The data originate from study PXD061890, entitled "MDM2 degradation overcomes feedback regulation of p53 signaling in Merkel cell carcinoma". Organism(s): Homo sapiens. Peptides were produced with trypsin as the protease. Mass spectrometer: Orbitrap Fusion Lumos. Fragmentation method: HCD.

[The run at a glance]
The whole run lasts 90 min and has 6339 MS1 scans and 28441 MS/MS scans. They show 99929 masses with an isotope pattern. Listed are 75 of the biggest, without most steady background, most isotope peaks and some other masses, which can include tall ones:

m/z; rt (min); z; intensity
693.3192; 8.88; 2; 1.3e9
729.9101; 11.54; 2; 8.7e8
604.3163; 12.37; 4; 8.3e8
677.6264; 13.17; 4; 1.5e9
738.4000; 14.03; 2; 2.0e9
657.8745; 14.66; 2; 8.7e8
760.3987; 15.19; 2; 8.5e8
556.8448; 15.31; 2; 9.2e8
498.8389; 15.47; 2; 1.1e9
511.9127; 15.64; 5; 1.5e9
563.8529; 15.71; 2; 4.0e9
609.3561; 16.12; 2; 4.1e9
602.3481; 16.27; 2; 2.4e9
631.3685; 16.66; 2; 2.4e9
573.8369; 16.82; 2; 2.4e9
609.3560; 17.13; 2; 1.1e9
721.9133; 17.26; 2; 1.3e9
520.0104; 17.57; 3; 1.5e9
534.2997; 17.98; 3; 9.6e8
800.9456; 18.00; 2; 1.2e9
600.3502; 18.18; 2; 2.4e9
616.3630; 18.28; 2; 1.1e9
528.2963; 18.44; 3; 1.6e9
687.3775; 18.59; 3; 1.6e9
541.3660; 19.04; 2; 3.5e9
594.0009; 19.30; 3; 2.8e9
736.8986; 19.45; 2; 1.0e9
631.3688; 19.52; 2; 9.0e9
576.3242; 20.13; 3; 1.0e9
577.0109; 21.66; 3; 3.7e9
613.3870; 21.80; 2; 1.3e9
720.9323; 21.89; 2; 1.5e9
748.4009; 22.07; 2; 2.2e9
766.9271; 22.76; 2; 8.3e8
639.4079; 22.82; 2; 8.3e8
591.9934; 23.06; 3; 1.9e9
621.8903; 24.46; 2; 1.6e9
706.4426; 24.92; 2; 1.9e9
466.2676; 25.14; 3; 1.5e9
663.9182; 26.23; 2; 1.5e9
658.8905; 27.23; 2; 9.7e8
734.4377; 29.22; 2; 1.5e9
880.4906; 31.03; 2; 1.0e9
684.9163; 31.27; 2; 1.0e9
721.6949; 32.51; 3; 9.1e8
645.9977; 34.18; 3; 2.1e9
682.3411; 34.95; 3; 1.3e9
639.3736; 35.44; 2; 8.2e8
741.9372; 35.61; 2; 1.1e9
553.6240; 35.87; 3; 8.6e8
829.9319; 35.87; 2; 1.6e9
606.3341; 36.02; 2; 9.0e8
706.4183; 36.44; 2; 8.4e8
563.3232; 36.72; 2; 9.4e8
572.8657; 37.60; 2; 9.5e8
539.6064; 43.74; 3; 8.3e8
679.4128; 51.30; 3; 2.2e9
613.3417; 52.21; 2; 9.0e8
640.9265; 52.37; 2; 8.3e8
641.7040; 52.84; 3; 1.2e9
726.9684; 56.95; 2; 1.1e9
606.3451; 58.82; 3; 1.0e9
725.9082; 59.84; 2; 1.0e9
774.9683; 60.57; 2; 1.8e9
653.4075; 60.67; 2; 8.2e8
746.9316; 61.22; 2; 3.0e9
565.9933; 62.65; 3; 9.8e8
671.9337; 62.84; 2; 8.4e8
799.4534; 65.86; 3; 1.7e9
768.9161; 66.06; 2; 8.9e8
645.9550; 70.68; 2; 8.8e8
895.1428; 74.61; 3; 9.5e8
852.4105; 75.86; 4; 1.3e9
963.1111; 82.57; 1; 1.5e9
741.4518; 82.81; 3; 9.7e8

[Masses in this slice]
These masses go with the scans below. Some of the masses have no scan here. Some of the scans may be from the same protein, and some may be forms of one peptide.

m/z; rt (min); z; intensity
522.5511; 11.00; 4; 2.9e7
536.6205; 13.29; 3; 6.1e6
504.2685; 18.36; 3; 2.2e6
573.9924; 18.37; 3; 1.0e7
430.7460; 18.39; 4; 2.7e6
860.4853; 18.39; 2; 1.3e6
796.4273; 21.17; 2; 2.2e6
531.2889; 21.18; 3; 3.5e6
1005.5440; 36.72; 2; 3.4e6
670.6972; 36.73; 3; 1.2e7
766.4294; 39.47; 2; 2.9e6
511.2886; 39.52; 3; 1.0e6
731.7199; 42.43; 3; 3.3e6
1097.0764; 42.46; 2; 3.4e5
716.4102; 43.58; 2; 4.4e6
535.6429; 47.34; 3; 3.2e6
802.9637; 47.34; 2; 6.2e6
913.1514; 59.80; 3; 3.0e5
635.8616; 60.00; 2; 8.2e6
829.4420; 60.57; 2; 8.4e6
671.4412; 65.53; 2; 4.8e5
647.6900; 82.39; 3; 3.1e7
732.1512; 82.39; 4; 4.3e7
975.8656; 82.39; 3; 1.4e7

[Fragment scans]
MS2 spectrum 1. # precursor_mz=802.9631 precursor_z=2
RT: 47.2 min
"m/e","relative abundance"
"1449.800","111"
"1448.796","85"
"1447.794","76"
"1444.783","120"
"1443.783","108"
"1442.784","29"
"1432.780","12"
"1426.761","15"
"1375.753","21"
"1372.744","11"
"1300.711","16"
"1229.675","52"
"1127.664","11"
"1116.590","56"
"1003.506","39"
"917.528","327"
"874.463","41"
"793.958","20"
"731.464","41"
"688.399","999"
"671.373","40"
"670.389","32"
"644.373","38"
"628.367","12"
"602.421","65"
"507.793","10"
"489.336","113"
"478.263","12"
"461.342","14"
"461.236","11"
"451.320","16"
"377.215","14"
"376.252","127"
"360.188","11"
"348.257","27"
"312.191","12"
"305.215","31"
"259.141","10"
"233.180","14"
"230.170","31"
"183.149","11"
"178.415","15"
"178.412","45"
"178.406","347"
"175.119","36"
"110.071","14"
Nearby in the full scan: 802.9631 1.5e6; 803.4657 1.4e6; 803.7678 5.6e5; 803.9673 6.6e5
Fragment annotation:
ion	m/z
y6	688.399
b6	917.528
b1	376.252
b2	489.336
b3	602.421
y10	1116.590
y11	1229.675
y8	874.463
b4	731.464
y6-NH3	671.373
y9	1003.506
y1	175.119
y6-H2O	670.389
whole tag	305.215
a1	348.257
precursor-H2O++	793.958
y3	377.215
a2	461.342
int. PLT	312.191
y4	478.263
b8	1127.664
y4-NH3	461.236
y3-NH3	360.188
y2-NH3	259.141
What it could be:
#1 [TMTpro]-AIIEADPLTTTR (confidence 99%)
From: Histone-lysine N-methyltransferase SETMAR (SETMAR, Q53H47)

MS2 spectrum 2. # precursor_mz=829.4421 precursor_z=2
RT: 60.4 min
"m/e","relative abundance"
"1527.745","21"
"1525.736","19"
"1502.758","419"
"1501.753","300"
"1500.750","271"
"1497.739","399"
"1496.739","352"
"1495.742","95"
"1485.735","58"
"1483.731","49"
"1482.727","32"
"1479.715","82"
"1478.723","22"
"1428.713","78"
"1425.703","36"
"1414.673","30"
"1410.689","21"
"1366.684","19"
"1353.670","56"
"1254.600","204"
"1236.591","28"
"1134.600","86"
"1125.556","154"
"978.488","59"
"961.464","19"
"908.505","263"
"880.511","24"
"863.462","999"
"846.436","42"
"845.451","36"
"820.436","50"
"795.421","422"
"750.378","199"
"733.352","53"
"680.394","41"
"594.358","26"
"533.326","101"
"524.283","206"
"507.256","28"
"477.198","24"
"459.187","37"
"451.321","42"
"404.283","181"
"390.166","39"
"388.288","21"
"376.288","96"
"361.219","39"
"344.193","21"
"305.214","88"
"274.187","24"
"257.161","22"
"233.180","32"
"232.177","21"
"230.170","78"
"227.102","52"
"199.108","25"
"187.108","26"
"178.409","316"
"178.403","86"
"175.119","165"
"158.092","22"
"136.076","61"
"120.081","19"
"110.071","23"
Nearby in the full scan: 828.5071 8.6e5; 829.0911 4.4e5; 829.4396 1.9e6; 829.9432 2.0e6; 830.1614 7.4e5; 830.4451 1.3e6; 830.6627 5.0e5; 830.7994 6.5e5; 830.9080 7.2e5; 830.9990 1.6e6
Fragment annotation:
ion	m/z
y7	863.462
b4	795.421
b5	908.505
y4	524.283
y10	1254.600
y6	750.378
b1	404.283
y1	175.119
y9	1125.556
b2	533.326
a1	376.288
whole tag	305.214
b7	1134.600
imm Y	136.076
y8	978.488
y6-NH3	733.352
int. PE	227.102
precursor-H2O++	820.436
y7-NH3	846.436
b3	680.394
int. PEY	390.166
y3	361.219
y7-H2O	845.451
y4-NH3	507.256
y10-H2O	1236.591
int. SV	187.108
int. PE-CO	199.108
y2	274.187
int. PEYS	477.198
a5	880.511
y2-NH3	257.161
y1-NH3	158.092
y3-NH3	344.193
imm F	120.081
b9-H2O	1366.684
y8-NH3	961.464
What it could be:
#1 [TMTpro]-VEFDLPEYSVR (confidence 99%)
From: Sorting nexin-30 (SNX30, Q5VWJ9)

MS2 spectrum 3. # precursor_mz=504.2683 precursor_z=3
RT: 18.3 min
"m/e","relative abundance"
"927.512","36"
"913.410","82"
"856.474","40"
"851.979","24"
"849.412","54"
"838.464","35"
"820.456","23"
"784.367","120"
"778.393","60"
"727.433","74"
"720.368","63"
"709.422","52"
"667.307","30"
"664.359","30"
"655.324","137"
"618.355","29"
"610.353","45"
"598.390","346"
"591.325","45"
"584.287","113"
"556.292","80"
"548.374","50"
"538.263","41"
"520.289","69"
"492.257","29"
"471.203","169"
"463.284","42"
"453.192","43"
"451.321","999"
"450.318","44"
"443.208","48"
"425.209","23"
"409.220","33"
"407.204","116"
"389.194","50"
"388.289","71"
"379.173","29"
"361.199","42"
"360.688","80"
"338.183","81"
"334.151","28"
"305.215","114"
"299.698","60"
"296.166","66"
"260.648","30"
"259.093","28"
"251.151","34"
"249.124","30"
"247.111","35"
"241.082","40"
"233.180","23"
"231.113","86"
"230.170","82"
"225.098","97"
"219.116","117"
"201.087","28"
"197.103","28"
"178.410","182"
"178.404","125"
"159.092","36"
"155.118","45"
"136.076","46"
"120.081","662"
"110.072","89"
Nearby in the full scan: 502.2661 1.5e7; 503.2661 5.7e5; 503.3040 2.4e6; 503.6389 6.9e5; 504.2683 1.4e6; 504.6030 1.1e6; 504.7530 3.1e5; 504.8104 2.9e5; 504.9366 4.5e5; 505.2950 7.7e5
Fragment annotation:
ion	m/z
y1	451.321
imm F	120.081
y2	598.390
b4	784.367
whole tag	305.215
b5	913.410
y3	727.433
y2++	299.698
y3-H2O	709.422
What it could be:
#1 [TMTpro]-C[Carbamidomethyl]DFGEFK[TMTpro] (confidence 70%)
From: Diacylglycerol kinase epsilon (DGKE, P52429), if the peptide is right

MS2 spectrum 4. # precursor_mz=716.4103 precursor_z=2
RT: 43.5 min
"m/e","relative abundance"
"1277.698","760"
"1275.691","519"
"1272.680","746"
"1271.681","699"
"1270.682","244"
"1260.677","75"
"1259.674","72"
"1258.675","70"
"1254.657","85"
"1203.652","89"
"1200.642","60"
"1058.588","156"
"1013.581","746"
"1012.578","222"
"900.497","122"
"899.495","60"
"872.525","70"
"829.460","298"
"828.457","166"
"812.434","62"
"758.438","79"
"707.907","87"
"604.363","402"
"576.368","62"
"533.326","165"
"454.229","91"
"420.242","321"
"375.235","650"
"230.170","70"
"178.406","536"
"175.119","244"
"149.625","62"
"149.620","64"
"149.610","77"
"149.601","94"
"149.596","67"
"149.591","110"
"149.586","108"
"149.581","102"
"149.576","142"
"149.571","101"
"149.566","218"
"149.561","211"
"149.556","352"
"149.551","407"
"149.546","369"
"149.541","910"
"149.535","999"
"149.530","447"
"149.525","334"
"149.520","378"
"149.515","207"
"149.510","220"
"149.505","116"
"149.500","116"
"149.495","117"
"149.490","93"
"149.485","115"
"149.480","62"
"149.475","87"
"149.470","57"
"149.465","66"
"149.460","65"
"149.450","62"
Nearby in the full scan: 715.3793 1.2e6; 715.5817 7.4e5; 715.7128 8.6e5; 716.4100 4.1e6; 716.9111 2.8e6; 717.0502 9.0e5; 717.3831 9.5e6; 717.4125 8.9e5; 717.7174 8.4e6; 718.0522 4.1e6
Fragment annotation:
ion	m/z
y3	375.235
b3	604.363
b1	420.242
y1	175.119
y10	1012.578
y8	828.457
b2	533.326
b5	758.438
a3	576.368
y9	899.495
What it could be:
#1 [TMTpro]-DLAPGIADSLR (confidence 99%)
From: DNA-directed RNA polymerase I subunit RPA2 (POLR1B, Q9H9Y6)

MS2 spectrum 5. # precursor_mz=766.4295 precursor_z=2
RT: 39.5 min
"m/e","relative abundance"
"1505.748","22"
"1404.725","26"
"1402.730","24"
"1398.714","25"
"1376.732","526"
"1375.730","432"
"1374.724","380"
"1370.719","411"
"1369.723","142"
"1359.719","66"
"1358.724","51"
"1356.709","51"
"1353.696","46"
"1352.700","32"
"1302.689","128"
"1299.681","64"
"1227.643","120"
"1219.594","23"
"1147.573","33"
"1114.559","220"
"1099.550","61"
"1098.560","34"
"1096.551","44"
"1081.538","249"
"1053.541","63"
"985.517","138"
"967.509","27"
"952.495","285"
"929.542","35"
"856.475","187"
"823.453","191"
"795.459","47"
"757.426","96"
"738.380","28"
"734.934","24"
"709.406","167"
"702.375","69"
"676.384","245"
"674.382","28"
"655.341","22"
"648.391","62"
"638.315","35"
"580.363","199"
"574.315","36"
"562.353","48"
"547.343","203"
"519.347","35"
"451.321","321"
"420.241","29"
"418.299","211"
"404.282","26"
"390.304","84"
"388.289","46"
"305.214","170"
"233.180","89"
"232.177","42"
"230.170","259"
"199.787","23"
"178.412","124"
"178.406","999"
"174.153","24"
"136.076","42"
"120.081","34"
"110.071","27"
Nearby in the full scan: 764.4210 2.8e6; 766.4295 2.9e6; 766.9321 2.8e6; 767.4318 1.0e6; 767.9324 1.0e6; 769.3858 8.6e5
Fragment annotation:
ion	m/z
y1	451.321
b5	952.495
b6	1081.538
b3	676.384
y6	1114.559
b1	418.299
b2	547.343
y2	580.363
b4	823.453
y4	856.475
whole tag	305.214
y3	709.406
y5	985.517
precursor-H2O++	757.426
a1	390.304
a6	1053.541
a3	648.391
y2-H2O	562.353
a4	795.459
y6-H2O	1096.551
a2	519.347
imm F	120.081
y5-H2O	967.509
What it could be:
#1 [TMTpro]-LEEFEEK[TMTpro] (confidence 99%)
From: Protein diaphanous homolog 3 (DIAPH3, Q9NSV4)

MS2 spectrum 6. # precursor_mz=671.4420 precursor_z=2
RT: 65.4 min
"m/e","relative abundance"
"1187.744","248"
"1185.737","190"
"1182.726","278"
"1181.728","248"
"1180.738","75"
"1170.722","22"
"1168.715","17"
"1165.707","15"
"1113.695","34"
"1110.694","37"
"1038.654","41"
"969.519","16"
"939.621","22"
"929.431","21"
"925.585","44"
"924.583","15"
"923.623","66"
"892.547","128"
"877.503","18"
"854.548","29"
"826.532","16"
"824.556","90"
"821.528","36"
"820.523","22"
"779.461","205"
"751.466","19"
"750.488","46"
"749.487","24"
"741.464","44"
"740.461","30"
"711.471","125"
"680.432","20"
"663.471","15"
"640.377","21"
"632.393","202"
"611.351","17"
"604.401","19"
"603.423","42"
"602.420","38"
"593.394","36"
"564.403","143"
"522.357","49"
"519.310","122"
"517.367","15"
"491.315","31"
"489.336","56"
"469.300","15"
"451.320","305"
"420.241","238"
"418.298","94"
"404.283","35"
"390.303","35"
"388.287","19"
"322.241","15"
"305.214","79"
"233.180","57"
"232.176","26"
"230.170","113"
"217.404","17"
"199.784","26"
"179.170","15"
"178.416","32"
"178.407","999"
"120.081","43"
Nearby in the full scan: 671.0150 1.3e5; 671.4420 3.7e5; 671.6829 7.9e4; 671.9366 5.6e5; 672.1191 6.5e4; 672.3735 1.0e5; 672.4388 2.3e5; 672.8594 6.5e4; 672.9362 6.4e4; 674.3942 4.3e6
Fragment annotation:
ion	m/z
y1	451.320
b1	418.298
whole tag	305.214
b2	489.336
y2	522.357
imm F	120.081
b3	602.420
y3	593.394
a1	390.303
y4	740.461
b4	749.487
b5	820.523
y6	924.583
What it could be:
#1 [TMTpro]-LALFAAK[TMTpro] (confidence 90%)
From: Histone-lysine N-methyltransferase SETMAR (SETMAR, Q53H47)

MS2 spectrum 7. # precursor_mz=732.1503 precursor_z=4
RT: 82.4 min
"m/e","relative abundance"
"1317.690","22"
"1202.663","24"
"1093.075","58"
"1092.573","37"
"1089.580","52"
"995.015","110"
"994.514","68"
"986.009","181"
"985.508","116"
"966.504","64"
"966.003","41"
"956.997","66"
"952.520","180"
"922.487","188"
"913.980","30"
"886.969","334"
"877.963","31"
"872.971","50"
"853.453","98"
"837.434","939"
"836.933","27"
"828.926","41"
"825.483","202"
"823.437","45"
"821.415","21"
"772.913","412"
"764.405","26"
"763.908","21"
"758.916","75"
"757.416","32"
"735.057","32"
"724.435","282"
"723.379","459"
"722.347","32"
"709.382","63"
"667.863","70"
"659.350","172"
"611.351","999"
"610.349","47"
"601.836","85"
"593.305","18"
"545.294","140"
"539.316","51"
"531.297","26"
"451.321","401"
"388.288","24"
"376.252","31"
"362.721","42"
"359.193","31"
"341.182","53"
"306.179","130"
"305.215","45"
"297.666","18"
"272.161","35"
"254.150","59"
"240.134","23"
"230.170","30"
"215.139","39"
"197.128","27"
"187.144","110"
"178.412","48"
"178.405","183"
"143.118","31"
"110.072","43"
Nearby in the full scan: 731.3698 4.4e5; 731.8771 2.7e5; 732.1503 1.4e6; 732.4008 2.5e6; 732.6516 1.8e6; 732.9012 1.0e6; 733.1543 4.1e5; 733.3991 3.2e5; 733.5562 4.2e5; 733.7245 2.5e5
Fragment annotation:
ion	m/z
y2	611.351
b11++	837.434
b9++	723.379
b10++	772.913
y1	451.321
b12++	886.969
y3	724.435
y4	825.483
b13++	922.487
b15-NH3++	986.009
b5	952.520
b8++	659.350
b6++	545.294
y2++	306.179
b15-H2O++	985.508
b15++ iso1	995.015
int. LT-CO	187.144
b4	853.453
b7++	601.836
b15++	994.514
b14-H2O++	956.997
b14++ iso1	966.504
int. GLT-H2O	254.150
b17-NH3++	1093.075
b6	1089.580
b2	539.316
whole tag	305.215
imm H	110.072
y3++	362.721
b14++	966.003
b11-NH3++	828.926
int. LT	215.139
b17-H2O++	1092.573
int. GLT	272.161
int. SGLT	359.193
b12-H2O++	877.963
b1	376.252
b13-NH3++	913.980
int. LT-H2O	197.128
b10-NH3++	764.405
b7	1202.663
b8	1317.690
b10-H2O++	763.908
y2-NH3++	297.666
What it could be:
#1 [TMTpro]-AYWQVHLDQVEVASGLTLC[Carbamidomethyl]K[TMTpro] (confidence 99%)
From: Cathepsin D (CTSD, P07339)

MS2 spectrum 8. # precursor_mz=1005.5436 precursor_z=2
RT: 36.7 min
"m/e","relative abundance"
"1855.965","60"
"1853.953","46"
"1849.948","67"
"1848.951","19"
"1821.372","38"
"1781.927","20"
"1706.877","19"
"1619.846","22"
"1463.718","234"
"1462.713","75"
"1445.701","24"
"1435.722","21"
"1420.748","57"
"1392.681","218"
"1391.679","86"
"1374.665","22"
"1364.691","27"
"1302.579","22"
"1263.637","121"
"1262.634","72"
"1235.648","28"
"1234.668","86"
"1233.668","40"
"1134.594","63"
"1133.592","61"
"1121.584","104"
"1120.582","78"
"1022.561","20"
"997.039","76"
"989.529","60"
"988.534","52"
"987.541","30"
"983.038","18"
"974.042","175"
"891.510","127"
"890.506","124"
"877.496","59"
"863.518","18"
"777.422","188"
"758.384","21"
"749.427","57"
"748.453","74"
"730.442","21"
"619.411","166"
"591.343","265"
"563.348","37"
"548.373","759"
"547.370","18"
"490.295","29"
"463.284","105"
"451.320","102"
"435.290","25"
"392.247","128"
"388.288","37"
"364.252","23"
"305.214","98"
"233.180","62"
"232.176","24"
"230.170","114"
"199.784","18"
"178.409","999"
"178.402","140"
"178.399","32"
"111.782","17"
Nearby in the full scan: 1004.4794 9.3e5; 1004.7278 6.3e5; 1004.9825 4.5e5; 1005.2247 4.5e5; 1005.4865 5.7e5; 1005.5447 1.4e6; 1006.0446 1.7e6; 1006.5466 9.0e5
Fragment annotation:
ion	m/z
y2	548.373
b3	591.343
b4	777.422
y3	619.411
b1	392.247
b5 iso1	891.510
b5	890.506
b2	463.284
y7 iso1	1121.584
y1	451.320
whole tag	305.214
b9	1391.679
y7	1120.582
precursor-NH3++	997.039
b10	1462.713
y4	748.453
b8	1262.634
b7 iso1	1134.594
b7	1133.592
y6-NH3 iso1	989.529
y5	877.496
a4	749.427
y6-NH3	988.534
y8	1233.668
a3	563.348
a2	435.290
b10-NH3	1445.701
a1	364.252
y4-H2O	730.442
What it could be:
#1 [TMTpro]-SAQWLDQEEAPK[TMTpro] (confidence 99%)
From: Histone-lysine N-methyltransferase SETMAR (SETMAR, Q53H47)

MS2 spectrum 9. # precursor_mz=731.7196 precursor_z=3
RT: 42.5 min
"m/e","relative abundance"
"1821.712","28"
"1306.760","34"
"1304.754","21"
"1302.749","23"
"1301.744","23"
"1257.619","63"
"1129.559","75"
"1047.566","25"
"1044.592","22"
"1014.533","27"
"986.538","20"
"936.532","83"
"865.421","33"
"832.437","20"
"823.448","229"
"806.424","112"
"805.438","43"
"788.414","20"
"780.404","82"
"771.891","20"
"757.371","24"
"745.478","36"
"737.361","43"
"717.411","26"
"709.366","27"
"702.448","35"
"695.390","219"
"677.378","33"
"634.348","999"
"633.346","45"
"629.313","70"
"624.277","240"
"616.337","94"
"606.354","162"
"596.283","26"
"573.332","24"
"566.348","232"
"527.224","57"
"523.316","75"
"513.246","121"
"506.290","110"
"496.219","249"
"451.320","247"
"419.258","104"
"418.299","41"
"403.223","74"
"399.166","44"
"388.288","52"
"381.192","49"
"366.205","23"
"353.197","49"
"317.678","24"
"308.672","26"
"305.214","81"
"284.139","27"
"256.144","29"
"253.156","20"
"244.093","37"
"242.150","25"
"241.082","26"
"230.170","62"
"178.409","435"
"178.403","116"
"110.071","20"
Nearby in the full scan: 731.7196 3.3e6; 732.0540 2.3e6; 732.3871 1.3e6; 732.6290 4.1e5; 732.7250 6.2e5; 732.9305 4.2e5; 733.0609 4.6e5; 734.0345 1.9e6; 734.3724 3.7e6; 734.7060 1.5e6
Fragment annotation:
ion	m/z
b3	634.348
int. PPWD	496.219
y1	451.320
int. PPWDQ	624.277
y2	566.348
y4	823.448
y3	695.390
a3	606.354
y4-NH3	806.424
b2	506.290
b1	419.258
b3-H2O	616.337
y5	936.532
y10++	780.404
whole tag	305.214
b7	1129.559
y4-H2O++	403.223
b8	1257.619
int. PWDQ	527.224
int. PPW	381.192
int. PWD	399.166
int. PPWDQI	737.361
y4-H2O	805.438
int. DQ	244.093
y3-H2O	677.378
int. PW-CO	256.144
int. PW	284.139
b6	1014.533
y6-NH3	1047.566
int. QI	242.150
y10-NH3++	771.891
a6	986.538
What it could be:
#1 [TMTpro]-NSQPPWDQIQEDK[TMTpro] (confidence 99%)
From: Probable JmjC domain-containing histone demethylation protein 2C (JMJD1C, Q15652)

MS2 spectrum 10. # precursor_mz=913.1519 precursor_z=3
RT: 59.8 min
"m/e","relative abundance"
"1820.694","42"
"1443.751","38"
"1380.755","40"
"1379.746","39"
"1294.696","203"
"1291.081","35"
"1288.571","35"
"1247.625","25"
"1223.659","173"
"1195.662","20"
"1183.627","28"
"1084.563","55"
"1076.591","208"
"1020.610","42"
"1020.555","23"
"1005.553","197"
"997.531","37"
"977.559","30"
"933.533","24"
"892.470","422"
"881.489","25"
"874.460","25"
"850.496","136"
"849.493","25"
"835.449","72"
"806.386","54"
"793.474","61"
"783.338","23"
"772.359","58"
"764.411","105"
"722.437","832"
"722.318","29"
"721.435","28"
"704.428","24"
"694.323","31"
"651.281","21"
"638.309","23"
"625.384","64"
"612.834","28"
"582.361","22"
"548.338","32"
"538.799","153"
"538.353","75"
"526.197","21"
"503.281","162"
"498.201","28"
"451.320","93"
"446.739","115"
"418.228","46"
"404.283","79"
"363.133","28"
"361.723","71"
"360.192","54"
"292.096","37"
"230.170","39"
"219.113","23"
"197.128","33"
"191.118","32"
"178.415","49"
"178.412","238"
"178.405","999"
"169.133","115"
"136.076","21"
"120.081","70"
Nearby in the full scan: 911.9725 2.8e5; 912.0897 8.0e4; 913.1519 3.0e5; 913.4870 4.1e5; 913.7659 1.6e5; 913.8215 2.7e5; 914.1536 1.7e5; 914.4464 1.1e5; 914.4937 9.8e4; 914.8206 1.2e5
Fragment annotation:
ion	m/z
y4	722.437
b7	892.470
b9	1076.591
b11	1294.696
b8	1005.553
b10	1223.659
y6	850.496
int. PV-CO	169.133
b5	764.411
y1	451.320
b1	404.283
y2	538.353
b6	835.449
y4++	361.723
imm F	120.081
y3	625.384
y5	793.474
y8	1084.563
int. PVY	360.192
y11-CH4SO iso1	1380.755
y11-CH4SO	1379.746
y11	1443.751
y7	997.531
int. SM[Oxidation]G	292.096
int. PV	197.128
int. AF-CO	191.118
b3	548.338
a8	977.559
int. SM[Oxidation]GA	363.133
y9-CH4SO	1183.627
b7-H2O	874.460
y9	1247.625
y7-CH4SO	933.533
y4-H2O	704.428
int. AF	219.113
imm Y	136.076
int. PVYSM[Oxidation]G	651.281
a10	1195.662
What it could be:
#1 [TMTpro]-VGSTDAGIAFAPVYSM[Oxidation]GAPSSK[TMTpro] (confidence 99%)
From: Probable JmjC domain-containing histone demethylation protein 2C (JMJD1C, Q15652)

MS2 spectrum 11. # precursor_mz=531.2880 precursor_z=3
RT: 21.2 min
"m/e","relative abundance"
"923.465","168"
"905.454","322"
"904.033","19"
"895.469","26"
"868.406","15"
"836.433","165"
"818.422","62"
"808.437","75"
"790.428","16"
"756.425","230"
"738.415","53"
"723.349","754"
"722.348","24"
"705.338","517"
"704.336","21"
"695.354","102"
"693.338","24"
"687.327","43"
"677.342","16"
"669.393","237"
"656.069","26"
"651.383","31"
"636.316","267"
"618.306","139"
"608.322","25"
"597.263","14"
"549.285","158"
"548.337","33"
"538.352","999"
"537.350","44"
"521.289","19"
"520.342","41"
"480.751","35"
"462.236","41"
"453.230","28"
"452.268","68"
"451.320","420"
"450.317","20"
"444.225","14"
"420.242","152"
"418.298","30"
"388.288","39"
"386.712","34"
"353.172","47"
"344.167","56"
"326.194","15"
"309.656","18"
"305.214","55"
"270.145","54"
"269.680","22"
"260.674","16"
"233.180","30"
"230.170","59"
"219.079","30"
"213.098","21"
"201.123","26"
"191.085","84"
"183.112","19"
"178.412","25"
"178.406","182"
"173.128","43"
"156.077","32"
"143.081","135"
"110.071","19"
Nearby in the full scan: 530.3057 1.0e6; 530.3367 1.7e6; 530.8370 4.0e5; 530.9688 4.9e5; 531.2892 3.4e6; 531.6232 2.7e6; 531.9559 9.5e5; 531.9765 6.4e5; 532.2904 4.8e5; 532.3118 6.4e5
Fragment annotation:
ion	m/z
y2	538.352
b4	723.349
b4-H2O	705.338
y1	451.320
b6-H2O	905.454
b3	636.316
y3	669.393
y4	756.425
b6	923.465
b5	836.433
b2	549.285
b1	420.242
b3-H2O	618.306
a4	695.354
int. SM-CO	191.085
a5	808.437
b5-H2O	818.422
whole tag	305.214
y4-H2O	738.415
int. SL-CO	173.128
y2-H2O	520.342
y3-H2O	651.383
int. SM	219.079
int. SL	201.123
a6	895.469
a3	608.322
y2++	269.680
int. SL-H2O	183.112
a2	521.289
y2-H2O++	260.674
y3-H2O++	326.194
What it could be:
#1 [TMTpro]-DESSLSMSK[TMTpro] (confidence 99%)
From: Oxysterol-binding protein-related protein 8 (OSBPL8, Q9BZF1)

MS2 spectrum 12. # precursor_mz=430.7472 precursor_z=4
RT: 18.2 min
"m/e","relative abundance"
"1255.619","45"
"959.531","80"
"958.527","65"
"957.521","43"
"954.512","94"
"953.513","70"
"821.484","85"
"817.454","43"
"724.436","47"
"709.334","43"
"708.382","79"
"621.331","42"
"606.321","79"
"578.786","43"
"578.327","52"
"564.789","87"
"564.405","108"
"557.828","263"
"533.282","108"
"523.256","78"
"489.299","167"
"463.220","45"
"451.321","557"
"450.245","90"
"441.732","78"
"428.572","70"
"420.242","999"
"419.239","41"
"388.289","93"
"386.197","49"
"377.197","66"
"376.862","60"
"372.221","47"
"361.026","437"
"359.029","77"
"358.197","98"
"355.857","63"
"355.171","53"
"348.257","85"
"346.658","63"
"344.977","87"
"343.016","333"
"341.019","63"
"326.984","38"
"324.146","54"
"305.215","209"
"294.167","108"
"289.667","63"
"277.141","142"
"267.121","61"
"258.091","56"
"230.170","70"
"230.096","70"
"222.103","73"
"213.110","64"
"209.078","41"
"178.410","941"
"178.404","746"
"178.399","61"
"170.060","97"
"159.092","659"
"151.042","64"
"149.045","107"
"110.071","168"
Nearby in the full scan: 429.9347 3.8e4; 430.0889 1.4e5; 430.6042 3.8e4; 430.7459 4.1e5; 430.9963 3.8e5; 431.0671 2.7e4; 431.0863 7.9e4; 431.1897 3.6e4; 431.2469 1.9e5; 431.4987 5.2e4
Fragment annotation:
ion	m/z
b1	420.242
imm W	159.092
y1	451.321
y6++	557.828
whole tag	305.215
imm H	110.071
y5++	489.299
y2	564.405
b4++	450.245
y4	821.484
b2	606.321
b4-NH3++	441.732
a2	578.327
b6+++	386.197
y3	724.436
y6+++	372.221
b6++	578.786
What it could be:
#1 [TMTpro]-DWHRPC[Carbamidomethyl]LK[TMTpro] (confidence 99%)
From: Cysteine-rich protein 1 (CRIP1, P50238)

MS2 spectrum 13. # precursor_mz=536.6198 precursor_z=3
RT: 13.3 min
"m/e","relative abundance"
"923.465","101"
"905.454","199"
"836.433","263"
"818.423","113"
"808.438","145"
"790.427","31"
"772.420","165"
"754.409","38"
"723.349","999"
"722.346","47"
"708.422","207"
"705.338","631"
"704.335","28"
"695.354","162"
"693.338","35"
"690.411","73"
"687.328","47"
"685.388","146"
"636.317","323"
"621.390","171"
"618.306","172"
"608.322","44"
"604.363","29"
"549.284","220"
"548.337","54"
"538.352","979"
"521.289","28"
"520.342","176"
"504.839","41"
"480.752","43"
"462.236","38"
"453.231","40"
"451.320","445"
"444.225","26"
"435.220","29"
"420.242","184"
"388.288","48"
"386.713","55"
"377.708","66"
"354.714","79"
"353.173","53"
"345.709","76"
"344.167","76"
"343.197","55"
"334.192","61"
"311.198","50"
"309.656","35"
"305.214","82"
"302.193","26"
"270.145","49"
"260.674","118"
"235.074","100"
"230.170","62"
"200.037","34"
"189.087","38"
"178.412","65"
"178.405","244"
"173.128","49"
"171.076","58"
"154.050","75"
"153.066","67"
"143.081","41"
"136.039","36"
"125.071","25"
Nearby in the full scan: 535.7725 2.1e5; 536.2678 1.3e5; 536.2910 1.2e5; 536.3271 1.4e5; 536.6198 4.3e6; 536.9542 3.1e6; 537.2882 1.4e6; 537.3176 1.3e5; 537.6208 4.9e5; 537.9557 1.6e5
Against scan 11, this peptide measures about 16.00 Da heavier. Recurring here: scan 11's b1, b2, b3, b4, b5, b6, y1 and y2. Moved by the same mass: that scan's y3 to 685.388, y4 to 772.420.
Fragment annotation:
ion	m/z
b4	723.349
y2	538.352
b4-H2O	705.338
y1	451.320
b3	636.317
b5	836.433
b2	549.284
y4-CH4SO	708.422
b6-H2O	905.454
b1	420.242
y2-H2O	520.342
b3-H2O	618.306
y3-CH4SO	621.390
y4	772.420
a4	695.354
y3	685.388
a5	808.438
y2-H2O++	260.674
b5-H2O	818.423
b6	923.465
int. SM[Oxidation]	235.074
whole tag	305.214
y4-CH4SO++	354.714
y4-H2O++	377.708
y3-H2O++	334.192
y4++	386.713
y3++	343.197
y3-CH4SO++	311.198
a3	608.322
y4-H2O	754.409
a2	521.289
What it could be:
#1 [TMTpro]-DESSLSM[Oxidation]SK[TMTpro] (confidence 99%)
From: Oxysterol-binding protein-related protein 8 (OSBPL8, Q9BZF1)

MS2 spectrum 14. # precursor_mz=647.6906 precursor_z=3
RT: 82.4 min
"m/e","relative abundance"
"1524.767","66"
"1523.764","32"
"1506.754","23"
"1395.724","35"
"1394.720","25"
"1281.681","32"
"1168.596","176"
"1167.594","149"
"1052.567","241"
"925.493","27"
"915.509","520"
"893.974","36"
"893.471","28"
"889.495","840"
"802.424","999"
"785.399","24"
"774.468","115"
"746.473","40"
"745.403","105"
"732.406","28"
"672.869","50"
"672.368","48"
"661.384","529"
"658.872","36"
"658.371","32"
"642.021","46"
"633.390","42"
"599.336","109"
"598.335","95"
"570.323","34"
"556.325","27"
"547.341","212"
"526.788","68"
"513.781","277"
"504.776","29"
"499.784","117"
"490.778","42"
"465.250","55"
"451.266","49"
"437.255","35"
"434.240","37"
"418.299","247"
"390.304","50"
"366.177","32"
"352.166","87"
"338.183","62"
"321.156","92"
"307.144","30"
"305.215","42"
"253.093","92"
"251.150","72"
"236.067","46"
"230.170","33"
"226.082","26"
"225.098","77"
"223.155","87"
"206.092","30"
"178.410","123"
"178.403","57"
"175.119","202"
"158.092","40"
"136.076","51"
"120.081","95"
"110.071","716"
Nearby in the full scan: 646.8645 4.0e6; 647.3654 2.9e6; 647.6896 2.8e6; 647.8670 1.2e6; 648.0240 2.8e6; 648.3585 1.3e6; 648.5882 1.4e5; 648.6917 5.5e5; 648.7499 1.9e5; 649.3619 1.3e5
Fragment annotation:
ion	m/z
y6	802.424
b5	889.495
imm H	110.071
b3	661.384
y7	915.509
b6++	513.781
b1	418.299
y8	1052.567
b2	547.341
y1	175.119
y9 iso1	1168.596
y9	1167.594
b4	774.468
y5	745.403
imm F	120.081
y4	598.335
y2-NH3	321.156
int. DH	253.093
int. GFF	352.166
int. HL-CO	223.155
int. DH-CO	225.098
int. HL	251.150
y8++	526.788
y2	338.183
int. LGFF	465.250
imm Y	136.076
a1	390.304
b9++ iso1	672.869
y3	451.266
b9++	672.368
precursor-NH3+++	642.021
whole tag	305.215
a3	633.390
a4	746.473
y1-NH3	158.092
y3-NH3	434.240
y11 iso1	1395.724
b7++	570.323
int. IDH	366.177
y12	1523.764
b6-H2O++	504.776
y11	1394.720
y6-NH3	785.399
What it could be:
#1 [TMTpro]-IENIDHLGFFIYR (confidence 99%)
From: Integral membrane protein 2B (ITM2B, Q9Y287)

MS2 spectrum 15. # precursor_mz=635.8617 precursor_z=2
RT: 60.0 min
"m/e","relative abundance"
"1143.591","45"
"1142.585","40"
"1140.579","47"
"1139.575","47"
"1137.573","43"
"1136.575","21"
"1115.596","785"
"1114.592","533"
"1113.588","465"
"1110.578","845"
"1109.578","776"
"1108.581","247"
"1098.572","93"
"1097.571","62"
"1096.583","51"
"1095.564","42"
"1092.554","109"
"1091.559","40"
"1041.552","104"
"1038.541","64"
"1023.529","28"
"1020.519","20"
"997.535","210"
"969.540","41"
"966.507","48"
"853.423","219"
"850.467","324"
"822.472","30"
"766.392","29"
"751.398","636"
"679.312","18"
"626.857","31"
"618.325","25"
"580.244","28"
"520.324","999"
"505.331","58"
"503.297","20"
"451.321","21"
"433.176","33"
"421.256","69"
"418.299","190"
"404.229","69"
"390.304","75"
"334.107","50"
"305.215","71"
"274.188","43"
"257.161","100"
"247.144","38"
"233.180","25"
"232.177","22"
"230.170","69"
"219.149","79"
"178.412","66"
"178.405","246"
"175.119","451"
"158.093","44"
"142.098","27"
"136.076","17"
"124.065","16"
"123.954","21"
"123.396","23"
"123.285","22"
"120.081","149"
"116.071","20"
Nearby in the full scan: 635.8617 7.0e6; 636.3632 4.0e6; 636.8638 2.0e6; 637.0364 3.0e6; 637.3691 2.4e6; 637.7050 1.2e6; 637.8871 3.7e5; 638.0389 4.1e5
Fragment annotation:
ion	m/z
y4	520.324
b4	751.398
y1	175.119
b5	850.467
y7	853.423
b6	997.535
b1	418.299
imm F	120.081
y2-NH3	257.161
int. VF-CO	219.149
a1	390.304
whole tag	305.215
y3	421.256
y3-NH3	404.229
b2	505.331
int. SMD	334.107
y1-NH3	158.093
y2	274.188
a6	969.540
int. VF	247.144
int. SMDV	433.176
precursor-H2O++	626.857
a5	822.472
y6	766.392
y5-NH3	618.325
y4-NH3	503.297
What it could be:
#1 [TMTpro]-ISMDVFVR (confidence 99%)
From: Lysine-specific demethylase 4A (KDM4A, O75164) (or a close relative)

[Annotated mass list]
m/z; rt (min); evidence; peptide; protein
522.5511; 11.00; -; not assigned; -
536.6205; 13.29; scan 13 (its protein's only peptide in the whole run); [TMTpro]-DESSLSM[Oxidation]SK[TMTpro]; OSBPL8 (rests on one peptide)
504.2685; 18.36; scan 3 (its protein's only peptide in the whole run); [TMTpro]-C[Carbamidomethyl]DFGEFK[TMTpro] (uncertain); DGKE, if the peptide is right (rests on one peptide)
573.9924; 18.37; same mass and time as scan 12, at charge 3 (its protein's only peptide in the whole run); [TMTpro]-DWHRPC[Carbamidomethyl]LK[TMTpro]; CRIP1 (rests on one peptide)
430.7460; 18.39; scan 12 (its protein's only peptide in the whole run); [TMTpro]-DWHRPC[Carbamidomethyl]LK[TMTpro]; CRIP1 (rests on one peptide)
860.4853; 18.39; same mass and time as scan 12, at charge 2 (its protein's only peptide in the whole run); [TMTpro]-DWHRPC[Carbamidomethyl]LK[TMTpro]; CRIP1 (rests on one peptide)
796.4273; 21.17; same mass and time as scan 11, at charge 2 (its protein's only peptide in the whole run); [TMTpro]-DESSLSMSK[TMTpro]; OSBPL8 (rests on one peptide)
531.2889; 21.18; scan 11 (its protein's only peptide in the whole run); [TMTpro]-DESSLSMSK[TMTpro]; OSBPL8 (rests on one peptide)
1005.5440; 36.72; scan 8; [TMTpro]-SAQWLDQEEAPK[TMTpro]; SETMAR
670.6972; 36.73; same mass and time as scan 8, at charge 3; [TMTpro]-SAQWLDQEEAPK[TMTpro]; SETMAR
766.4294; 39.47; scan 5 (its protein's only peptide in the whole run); [TMTpro]-LEEFEEK[TMTpro]; DIAPH3 (rests on one peptide)
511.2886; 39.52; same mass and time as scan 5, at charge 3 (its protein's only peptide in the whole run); [TMTpro]-LEEFEEK[TMTpro]; DIAPH3 (rests on one peptide)
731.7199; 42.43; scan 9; [TMTpro]-NSQPPWDQIQEDK[TMTpro]; JMJD1C
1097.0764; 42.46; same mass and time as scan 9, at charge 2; [TMTpro]-NSQPPWDQIQEDK[TMTpro]; JMJD1C
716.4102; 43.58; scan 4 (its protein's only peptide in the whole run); [TMTpro]-DLAPGIADSLR; POLR1B (rests on one peptide)
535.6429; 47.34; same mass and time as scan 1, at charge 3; [TMTpro]-AIIEADPLTTTR; SETMAR
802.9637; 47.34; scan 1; [TMTpro]-AIIEADPLTTTR; SETMAR
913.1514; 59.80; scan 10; [TMTpro]-VGSTDAGIAFAPVYSM[Oxidation]GAPSSK[TMTpro]; JMJD1C
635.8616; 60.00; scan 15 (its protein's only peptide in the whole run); [TMTpro]-ISMDVFVR; KDM4A (or a close relative) (rests on one peptide)
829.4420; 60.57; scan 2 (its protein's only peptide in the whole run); [TMTpro]-VEFDLPEYSVR; SNX30 (rests on one peptide)
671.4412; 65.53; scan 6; [TMTpro]-LALFAAK[TMTpro]; SETMAR
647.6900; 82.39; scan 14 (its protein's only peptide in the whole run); [TMTpro]-IENIDHLGFFIYR; ITM2B (rests on one peptide)
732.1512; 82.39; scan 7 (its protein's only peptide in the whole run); [TMTpro]-AYWQVHLDQVEVASGLTLC[Carbamidomethyl]K[TMTpro]; CTSD (rests on one peptide)
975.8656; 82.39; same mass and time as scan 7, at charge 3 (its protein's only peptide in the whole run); [TMTpro]-AYWQVHLDQVEVASGLTLC[Carbamidomethyl]K[TMTpro]; CTSD (rests on one peptide)

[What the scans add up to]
- Scans 1, 6 and 8: 3 peptides of Histone-lysine N-methyltransferase SETMAR (SETMAR, Q53H47). These scans cover residues 244-250, 419-430 and 508-519 of its 684 residues.
- Scans 9 and 10: 2 peptides of Probable JmjC domain-containing histone demethylation protein 2C (JMJD1C, Q15652). These scans cover residues 429-441 and 2079-2100 of its 2540 residues.